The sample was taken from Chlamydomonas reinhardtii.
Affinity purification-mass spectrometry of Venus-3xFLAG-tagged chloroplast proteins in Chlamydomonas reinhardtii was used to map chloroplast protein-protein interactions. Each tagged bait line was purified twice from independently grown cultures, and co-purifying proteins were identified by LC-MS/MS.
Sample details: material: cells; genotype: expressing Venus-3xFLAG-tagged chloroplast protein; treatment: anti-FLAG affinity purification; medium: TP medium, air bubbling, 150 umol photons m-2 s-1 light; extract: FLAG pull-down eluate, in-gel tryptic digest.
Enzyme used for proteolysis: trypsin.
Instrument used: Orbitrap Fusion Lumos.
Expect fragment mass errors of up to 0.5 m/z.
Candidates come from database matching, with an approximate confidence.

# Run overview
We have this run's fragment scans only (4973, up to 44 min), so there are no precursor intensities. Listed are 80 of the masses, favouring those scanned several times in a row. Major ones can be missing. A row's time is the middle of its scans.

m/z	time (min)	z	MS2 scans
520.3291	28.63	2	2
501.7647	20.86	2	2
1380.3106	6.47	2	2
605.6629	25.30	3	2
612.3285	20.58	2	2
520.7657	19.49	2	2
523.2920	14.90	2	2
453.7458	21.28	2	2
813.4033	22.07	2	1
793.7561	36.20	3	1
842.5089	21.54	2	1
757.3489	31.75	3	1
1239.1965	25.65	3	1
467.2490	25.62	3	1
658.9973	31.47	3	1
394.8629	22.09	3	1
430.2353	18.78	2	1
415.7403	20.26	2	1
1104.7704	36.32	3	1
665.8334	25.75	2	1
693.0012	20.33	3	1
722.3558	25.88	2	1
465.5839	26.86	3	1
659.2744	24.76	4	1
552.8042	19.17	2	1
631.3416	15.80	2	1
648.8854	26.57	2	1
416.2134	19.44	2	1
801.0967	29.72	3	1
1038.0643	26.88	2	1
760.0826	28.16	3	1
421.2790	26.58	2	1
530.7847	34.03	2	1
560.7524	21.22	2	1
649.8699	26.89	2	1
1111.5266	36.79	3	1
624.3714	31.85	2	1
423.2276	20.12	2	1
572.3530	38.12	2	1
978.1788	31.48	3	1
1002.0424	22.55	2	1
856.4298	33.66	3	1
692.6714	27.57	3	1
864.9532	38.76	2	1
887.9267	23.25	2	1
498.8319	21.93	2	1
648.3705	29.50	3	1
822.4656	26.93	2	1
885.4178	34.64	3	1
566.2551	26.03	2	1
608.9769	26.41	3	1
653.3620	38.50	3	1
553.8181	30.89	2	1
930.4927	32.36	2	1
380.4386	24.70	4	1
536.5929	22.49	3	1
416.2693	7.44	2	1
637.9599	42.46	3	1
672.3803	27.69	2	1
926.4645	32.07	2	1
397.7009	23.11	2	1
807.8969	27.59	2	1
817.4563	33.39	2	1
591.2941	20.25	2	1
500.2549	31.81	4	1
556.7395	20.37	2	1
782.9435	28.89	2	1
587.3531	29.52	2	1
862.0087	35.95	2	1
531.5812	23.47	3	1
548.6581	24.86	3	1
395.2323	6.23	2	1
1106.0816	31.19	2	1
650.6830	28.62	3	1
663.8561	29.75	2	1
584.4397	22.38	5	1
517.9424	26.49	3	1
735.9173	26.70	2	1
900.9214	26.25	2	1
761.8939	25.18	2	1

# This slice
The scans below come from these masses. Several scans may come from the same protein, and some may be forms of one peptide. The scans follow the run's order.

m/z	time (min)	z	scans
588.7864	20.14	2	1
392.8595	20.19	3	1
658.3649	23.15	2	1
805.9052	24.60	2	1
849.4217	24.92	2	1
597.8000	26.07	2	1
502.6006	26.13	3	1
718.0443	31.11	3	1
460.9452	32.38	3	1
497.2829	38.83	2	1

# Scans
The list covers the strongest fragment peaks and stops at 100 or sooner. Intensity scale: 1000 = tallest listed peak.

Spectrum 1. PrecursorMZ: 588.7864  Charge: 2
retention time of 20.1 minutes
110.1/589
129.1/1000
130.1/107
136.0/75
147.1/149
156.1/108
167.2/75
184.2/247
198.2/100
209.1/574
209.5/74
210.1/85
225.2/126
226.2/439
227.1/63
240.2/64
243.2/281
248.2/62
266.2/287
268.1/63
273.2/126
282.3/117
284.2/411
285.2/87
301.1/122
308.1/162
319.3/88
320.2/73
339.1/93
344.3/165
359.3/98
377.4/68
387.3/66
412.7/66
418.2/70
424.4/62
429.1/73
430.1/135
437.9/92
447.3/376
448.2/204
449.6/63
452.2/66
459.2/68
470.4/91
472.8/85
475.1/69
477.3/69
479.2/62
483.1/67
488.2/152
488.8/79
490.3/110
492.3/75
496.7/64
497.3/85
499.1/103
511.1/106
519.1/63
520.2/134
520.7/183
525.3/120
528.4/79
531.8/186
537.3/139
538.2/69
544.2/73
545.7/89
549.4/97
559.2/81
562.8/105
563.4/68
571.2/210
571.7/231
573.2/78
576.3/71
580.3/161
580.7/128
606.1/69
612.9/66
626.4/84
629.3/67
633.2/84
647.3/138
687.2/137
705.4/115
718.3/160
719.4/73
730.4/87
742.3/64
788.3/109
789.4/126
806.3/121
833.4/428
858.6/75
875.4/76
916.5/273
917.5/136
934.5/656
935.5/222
Putative IDs:
1. NKTDAAEYHK | firm, 99%
Source protein: 40S ribosomal protein S6 (CHLRE_09g400650v5, A8J1G8)
Assigned peaks:
- 110.1: Imm-H
- 129.1: y1-H2O
- 147.1: y1
- 225.2: b2-H2O
- 226.2: b2-NH3
- 243.2: b2
- 266.2: y2-H2O
- 284.2: y2
- 344.3: b3
- 447.3: y3
- 459.2: b4
- 531.8: y9 2+
- 576.3: y4
- 629.3: y5-H2O
- 647.3: y5
- 718.3: y6
- 719.4: y6 isotope
- 730.4: b7
- 833.4: y7
- 875.4: b8-H2O
- 916.5: y8-H2O
- 917.5: y8-H2O isotope
- 934.5: y8
- 935.5: y8 isotope

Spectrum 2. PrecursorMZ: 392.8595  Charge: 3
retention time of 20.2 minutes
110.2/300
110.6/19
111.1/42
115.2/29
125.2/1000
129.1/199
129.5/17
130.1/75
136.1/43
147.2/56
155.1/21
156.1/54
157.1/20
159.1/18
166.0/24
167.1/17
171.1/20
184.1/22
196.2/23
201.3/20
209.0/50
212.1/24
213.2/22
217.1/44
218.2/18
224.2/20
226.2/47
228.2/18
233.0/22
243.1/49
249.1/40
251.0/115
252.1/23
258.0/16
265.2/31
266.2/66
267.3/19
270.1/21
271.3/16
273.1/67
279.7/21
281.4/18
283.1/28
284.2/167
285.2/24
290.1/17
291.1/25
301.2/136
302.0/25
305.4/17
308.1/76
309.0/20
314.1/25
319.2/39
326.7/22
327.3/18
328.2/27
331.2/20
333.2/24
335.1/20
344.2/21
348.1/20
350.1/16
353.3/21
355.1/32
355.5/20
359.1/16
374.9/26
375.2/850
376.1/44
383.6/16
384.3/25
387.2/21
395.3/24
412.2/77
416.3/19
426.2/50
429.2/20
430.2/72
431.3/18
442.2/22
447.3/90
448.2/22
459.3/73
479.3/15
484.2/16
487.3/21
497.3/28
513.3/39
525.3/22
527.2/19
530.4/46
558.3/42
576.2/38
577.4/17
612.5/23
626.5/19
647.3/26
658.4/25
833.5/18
Same neutral mass as scan 1, in a different charge state and at about the same time. Shared peaks include that scan's b2, b3, b4, y1, y2, y3, y4 and y5.
Putative IDs:
1. NKTDAAEYHK | firm, 99%
Source protein: 40S ribosomal protein S6 (CHLRE_09g400650v5, A8J1G8)
Assigned peaks:
- 110.2: Imm-H
- 129.1: y1-H2O
- 136.1: Imm-Y
- 147.2: y1
- 226.2: b2-NH3
- 243.1: b2
- 284.2: y2
- 301.2: b6 2+
- 344.2: b3
- 447.3: y3
- 448.2: y3 isotope
- 459.3: b4
- 530.4: b5
- 558.3: y4-H2O
- 576.2: y4
- 577.4: y4 isotope
- 647.3: y5

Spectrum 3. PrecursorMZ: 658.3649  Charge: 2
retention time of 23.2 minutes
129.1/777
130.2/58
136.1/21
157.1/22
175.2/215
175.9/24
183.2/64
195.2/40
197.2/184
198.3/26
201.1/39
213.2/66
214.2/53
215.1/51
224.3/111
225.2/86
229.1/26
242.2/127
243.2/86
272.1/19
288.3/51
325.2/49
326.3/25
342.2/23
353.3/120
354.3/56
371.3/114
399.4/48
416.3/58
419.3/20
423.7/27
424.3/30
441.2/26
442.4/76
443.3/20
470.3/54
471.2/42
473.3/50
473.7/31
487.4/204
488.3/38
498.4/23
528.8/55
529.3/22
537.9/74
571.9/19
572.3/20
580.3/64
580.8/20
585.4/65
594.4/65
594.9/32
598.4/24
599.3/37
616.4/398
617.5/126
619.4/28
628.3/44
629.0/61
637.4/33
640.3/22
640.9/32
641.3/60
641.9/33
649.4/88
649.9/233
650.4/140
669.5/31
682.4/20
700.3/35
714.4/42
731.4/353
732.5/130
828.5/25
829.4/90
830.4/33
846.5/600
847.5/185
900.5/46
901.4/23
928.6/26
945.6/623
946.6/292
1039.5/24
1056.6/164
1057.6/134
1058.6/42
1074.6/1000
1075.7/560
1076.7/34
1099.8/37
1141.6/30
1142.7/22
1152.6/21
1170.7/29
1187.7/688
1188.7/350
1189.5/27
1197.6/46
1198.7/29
Putative IDs:
1. KLEVDDEAKLR | firm, 99%
Source protein: 40S ribosomal protein S6 (CHLRE_09g400650v5, A8J1G8)
Assigned peaks:
- 175.2: y1
- 224.3: b2-H2O
- 242.2: b2
- 288.3: y2
- 353.3: b3-H2O
- 371.3: b3
- 399.4: y3-NH3
- 416.3: y3
- 442.4: a4
- 487.4: y4
- 488.3: y4 isotope
- 537.9: y9 2+
- 585.4: b5
- 598.4: y5-H2O
- 616.4: y5
- 617.5: y5 isotope
- 649.4: prec-H2O 2+
- 682.4: b6-H2O
- 714.4: y6-NH3
- 731.4: y6
- 732.5: y6 isotope
- 828.5: y7-H2O
- 829.4: b7
- 830.4: b7 isotope
- 846.5: y7
- 847.5: y7 isotope
- 900.5: b8
- 901.4: b8 isotope
- 928.6: y8-NH3
- 945.6: y8
- 946.6: y8 isotope
- 1056.6: y9-H2O
- 1057.6: y9-H2O isotope
- 1074.6: y9
- 1075.7: y9 isotope
- 1141.6: b10
- 1142.7: b10 isotope
- 1170.7: y10-NH3
- 1187.7: y10
- 1188.7: y10 isotope

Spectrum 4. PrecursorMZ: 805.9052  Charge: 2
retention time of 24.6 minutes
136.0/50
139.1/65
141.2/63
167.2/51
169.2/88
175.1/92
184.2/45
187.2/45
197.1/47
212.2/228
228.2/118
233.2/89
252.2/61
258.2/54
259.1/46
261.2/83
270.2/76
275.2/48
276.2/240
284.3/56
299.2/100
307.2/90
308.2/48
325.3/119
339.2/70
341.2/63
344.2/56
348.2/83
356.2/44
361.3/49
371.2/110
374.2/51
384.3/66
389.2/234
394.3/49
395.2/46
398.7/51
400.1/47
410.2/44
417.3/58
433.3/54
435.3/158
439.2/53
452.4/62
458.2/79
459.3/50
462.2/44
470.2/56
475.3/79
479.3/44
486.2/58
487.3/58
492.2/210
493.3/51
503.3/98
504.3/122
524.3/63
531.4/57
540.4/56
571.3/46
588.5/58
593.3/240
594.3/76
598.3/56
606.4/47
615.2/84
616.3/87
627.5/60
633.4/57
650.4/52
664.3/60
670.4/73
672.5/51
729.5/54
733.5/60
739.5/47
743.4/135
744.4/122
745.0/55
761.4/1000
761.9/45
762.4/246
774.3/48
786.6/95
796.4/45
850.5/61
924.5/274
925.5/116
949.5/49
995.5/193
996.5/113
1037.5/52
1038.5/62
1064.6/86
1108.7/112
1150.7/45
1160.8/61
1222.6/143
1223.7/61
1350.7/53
Putative IDs:
1. M(+15.99)KLNIAYPATGC(+57.02)QK | firm, 99%
Source protein: 40S ribosomal protein S6 (CHLRE_09g400650v5, A8J1G8)
Assigned peaks:
- 136.0: Imm-Y
- 275.2: y2
- 276.2: b2
- 361.3: a3
- 371.2: b3-H2O
- 389.2: b3
- 417.3: y3-H2O
- 435.3: y3
- 486.2: b4-NH3
- 492.2: y4
- 493.3: y4 isotope
- 503.3: b4
- 593.3: y5
- 594.3: y5 isotope
- 598.3: b5-H2O
- 616.3: b5
- 664.3: y6
- 670.4: b6-NH3
- 743.4: y7-H2O
- 761.4: y7
- 850.5: b7
- 924.5: y8
- 925.5: y8 isotope
- 995.5: y9
- 996.5: y9 isotope
- 1108.7: y10
- 1222.6: y11
- 1223.7: y11 isotope

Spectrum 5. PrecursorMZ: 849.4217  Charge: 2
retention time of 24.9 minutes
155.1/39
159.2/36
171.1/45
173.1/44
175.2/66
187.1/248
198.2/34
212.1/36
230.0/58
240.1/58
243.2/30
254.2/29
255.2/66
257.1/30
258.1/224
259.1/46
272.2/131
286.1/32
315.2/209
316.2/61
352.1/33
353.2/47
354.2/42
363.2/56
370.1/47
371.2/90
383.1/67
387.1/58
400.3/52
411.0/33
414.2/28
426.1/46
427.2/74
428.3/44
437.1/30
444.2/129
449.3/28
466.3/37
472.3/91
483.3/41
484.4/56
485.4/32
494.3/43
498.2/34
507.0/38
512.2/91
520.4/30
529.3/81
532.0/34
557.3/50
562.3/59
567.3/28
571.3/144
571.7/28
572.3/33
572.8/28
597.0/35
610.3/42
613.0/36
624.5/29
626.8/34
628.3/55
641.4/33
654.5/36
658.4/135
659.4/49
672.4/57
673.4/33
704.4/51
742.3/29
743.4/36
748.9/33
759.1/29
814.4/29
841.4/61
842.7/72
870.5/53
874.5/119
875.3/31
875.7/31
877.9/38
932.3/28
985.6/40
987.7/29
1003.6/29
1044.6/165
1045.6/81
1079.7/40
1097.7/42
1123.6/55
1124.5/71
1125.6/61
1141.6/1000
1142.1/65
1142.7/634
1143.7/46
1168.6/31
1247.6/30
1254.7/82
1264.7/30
Putative IDs:
1. GEQELPGLTDEEKPR | firm, 99%
Source protein: 40S ribosomal protein S6 (CHLRE_09g400650v5, A8J1G8)
Assigned peaks:
- 159.2: a2
- 175.2: y1
- 187.1: b2
- 254.2: y2-H2O
- 255.2: y2-NH3
- 272.2: y2
- 315.2: b3
- 400.3: y3
- 426.1: b4-H2O
- 427.2: b4-NH3
- 444.2: b4
- 529.3: y4 or a5
- 557.3: b5
- 571.3: y10 2+
- 654.5: b6
- 658.4: y5
- 659.4: y5 isotope
- 874.5: y7
- 1044.6: y9
- 1045.6: y9 isotope
- 1123.6: y10-H2O
- 1141.6: y10
- 1254.7: y11

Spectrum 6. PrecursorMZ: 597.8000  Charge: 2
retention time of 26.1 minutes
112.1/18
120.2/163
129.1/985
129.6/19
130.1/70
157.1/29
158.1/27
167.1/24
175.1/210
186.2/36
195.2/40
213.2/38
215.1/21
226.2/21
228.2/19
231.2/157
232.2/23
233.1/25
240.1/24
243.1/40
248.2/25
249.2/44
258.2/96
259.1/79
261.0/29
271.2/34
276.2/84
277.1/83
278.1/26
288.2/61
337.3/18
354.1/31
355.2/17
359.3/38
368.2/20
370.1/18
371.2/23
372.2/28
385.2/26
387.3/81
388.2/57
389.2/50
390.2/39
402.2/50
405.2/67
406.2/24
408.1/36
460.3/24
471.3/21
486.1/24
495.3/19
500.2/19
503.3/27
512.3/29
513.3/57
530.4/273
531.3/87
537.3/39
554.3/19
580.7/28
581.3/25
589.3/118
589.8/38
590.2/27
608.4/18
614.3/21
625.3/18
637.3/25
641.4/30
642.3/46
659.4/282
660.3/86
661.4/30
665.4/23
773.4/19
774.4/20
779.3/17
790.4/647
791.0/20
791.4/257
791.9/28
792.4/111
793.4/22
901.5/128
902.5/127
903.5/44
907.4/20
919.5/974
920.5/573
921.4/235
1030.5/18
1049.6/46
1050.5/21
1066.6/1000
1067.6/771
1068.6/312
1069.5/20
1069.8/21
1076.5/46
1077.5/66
Putative IDs:
1. KEFTMPGQTR | fair, 75%
2. KEFMTPGQTR | speculative, 20%
These differ by one swap of neighbours.
Source protein: Uncharacterized protein (CHLRE_08g375850v5, A0A2K3DHN5), if the peptide is right
Assigned peaks for the first candidate:
- 120.2: Imm-F
- 157.1: y1-H2O
- 175.1: y1
- 240.1: b2-H2O
- 258.2: b2
- 276.2: y2
- 387.3: b3-H2O or y3-NH3
- 405.2: b3
- 406.2: b3 isotope
- 637.3: b5
- 774.4: b7-NH3
- 790.4: y7
- 901.5: b8-H2O
- 919.5: b8
- 920.5: b8 isotope
- 1049.6: y9-NH3
- 1050.5: y9-NH3 isotope
- 1066.6: y9
- 1067.6: y9 isotope

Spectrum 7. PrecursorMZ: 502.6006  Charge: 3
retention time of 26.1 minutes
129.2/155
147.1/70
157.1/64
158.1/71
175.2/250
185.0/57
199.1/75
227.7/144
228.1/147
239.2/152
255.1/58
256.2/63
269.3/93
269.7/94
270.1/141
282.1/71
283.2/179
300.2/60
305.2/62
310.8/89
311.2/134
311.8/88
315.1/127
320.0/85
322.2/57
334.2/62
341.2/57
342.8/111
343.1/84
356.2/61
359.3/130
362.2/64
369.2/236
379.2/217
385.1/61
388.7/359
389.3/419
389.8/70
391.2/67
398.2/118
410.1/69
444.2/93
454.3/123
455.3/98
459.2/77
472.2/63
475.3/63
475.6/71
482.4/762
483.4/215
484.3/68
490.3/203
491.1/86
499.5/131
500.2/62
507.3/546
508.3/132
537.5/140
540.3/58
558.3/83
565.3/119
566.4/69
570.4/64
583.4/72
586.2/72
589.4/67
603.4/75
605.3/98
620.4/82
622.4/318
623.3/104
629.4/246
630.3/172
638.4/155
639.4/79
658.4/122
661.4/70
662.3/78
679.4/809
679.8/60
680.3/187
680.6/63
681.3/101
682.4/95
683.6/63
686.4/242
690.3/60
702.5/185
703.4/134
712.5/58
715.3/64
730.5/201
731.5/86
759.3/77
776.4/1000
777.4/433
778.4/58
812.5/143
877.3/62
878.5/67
Putative IDs:
1. VRLLM(+15.99)TPGDQGFR | firm, 99%
Source protein: 40S ribosomal protein S6 (CHLRE_09g400650v5, A8J1G8)
Assigned peaks:
- 157.1: y1-H2O
- 175.2: y1
- 239.2: b2-NH3
- 256.2: b2
- 305.2: y2-NH3
- 322.2: y2
- 362.2: y3-NH3
- 369.2: b3
- 379.2: y3
- 388.7: y7 2+
- 482.4: b4
- 483.4: b4 isotope
- 490.3: y4-NH3
- 491.1: y4-NH3 isotope
- 507.3: y4
- 508.3: y4 isotope
- 605.3: y5-NH3
- 622.4: y5
- 623.3: y5 isotope
- 629.4: b5
- 679.4: y6
- 712.5: b6-H2O
- 730.5: b6
- 731.5: b6 isotope
- 776.4: y7
- 777.4: y7 isotope

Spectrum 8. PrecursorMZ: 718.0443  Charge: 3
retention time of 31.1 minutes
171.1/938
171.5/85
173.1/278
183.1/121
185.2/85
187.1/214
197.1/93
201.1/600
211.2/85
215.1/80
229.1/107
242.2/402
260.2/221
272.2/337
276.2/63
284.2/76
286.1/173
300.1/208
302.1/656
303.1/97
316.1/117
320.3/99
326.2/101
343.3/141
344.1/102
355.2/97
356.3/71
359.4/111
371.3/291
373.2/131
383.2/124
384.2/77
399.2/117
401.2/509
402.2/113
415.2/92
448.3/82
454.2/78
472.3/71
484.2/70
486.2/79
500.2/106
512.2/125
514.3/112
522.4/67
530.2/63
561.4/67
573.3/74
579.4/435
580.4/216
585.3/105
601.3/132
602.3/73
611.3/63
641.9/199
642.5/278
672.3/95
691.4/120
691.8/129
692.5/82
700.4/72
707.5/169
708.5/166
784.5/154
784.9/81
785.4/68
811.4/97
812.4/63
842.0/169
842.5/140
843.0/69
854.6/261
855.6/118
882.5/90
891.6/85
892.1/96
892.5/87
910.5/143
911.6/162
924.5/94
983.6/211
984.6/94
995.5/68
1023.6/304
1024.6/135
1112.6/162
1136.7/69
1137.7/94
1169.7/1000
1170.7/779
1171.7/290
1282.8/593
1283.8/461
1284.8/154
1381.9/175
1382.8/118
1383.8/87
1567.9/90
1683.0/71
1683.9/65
Putative IDs:
1. VAAEVDGEVLGEEFKGYVLK | firm, 99%
Source protein: 40S ribosomal protein S6 (CHLRE_09g400650v5, A8J1G8)
Assigned peaks:
- 171.1: b2
- 242.2: b3
- 260.2: y2
- 343.3: a4
- 359.4: y3
- 371.3: b4
- 522.4: y4
- 561.4: y5-H2O
- 579.4: y5
- 580.4: y5 isotope
- 641.9: y11 2+
- 691.8: y12 2+
- 707.5: y6
- 784.5: y14 2+
- 842.0: y15 2+
- 854.6: y7
- 855.6: y7 isotope
- 882.5: y16-H2O 2+
- 891.6: y16 2+
- 983.6: y8 or b10
- 1112.6: y9
- 1169.7: y10
- 1170.7: y10 isotope
- 1282.8: y11
- 1283.8: y11 isotope
- 1381.9: y12
- 1382.8: y12 isotope
- 1567.9: y14
- 1683.0: y15
- 1683.9: y15 isotope

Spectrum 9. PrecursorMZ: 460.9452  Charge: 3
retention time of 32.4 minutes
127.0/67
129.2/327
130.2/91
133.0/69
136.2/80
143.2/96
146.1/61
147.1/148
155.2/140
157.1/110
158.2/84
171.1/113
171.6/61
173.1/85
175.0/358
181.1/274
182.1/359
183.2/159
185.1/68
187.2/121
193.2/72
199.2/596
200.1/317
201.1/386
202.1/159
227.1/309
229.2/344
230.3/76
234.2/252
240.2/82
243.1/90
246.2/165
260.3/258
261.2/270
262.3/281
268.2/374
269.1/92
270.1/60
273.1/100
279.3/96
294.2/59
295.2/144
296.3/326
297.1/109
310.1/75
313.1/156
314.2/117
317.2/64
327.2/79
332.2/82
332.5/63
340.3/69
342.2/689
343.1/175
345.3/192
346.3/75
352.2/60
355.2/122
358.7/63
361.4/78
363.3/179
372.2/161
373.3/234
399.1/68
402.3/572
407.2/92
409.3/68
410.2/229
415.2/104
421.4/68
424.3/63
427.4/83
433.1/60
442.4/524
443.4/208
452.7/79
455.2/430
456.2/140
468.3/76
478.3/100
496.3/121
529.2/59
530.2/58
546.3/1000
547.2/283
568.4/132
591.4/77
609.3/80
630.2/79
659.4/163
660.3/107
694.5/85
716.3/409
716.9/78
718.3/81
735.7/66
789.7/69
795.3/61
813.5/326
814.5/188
Putative IDs:
1. ILDILPGISGGVAR | firm, 99%
Source protein: Uncharacterized protein (CHLRE_04g223300v5, A8IT08)
Assigned peaks:
- 157.1: y1-H2O
- 173.1: y3 2+
- 175.0: y1
- 199.2: a2
- 227.1: b2
- 246.2: y2
- 327.2: y3-H2O
- 342.2: b3
- 345.3: y3
- 358.7: y8 2+
- 402.3: y4
- 407.2: y9 2+
- 409.3: b8-H2O 2+
- 529.2: y6-NH3
- 546.3: y6
- 547.2: y6 isotope
- 568.4: b5 or b12 2+
- 659.4: y7
- 716.3: y8
- 813.5: y9
- 814.5: y9 isotope

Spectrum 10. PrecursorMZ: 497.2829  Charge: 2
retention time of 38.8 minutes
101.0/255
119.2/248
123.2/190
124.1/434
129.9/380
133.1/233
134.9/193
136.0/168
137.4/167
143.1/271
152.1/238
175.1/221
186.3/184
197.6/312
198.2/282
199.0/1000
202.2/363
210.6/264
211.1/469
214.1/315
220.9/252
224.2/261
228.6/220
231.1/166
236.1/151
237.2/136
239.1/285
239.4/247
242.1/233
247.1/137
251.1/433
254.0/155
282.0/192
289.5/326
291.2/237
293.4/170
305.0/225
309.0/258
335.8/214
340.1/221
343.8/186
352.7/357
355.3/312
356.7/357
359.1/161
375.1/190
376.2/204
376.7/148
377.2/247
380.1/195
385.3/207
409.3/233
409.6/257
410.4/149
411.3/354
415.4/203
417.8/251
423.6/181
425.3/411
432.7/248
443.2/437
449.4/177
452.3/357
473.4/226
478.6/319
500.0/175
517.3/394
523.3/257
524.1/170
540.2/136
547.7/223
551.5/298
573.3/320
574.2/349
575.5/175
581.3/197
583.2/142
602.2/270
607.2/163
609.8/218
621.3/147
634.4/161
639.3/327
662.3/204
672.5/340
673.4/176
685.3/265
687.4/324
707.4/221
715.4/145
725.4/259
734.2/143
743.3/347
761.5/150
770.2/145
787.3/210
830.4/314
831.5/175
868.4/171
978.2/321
Putative IDs: none found

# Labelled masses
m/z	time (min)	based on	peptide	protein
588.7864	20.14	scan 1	NKTDAAEYHK	40S ribosomal protein S6 (A8J1G8)
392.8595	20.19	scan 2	NKTDAAEYHK	40S ribosomal protein S6 (A8J1G8)
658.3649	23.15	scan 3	KLEVDDEAKLR	40S ribosomal protein S6 (A8J1G8)
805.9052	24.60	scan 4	M(+15.99)KLNIAYPATGC(+57.02)QK	40S ribosomal protein S6 (A8J1G8)
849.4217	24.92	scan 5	GEQELPGLTDEEKPR	40S ribosomal protein S6 (A8J1G8)
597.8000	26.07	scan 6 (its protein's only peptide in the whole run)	KEFTMPGQTR (uncertain)	Uncharacterized protein (A0A2K3DHN5), if the peptide is right (rests on one peptide)
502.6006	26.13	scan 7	VRLLM(+15.99)TPGDQGFR	40S ribosomal protein S6 (A8J1G8)
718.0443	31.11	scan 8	VAAEVDGEVLGEEFKGYVLK	40S ribosomal protein S6 (A8J1G8)
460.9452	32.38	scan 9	ILDILPGISGGVAR	Uncharacterized protein (A8IT08)
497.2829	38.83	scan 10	unlabelled	-

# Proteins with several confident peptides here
- Scans 1, 2, 3, 4, 5, 7 and 8: 6 peptides of 40S ribosomal protein S6 (CHLRE_09g400650v5, A8J1G8). These scans cover residues 1-25, 32-51, 73-85, 119-133 and 206-215 of its 248 residues.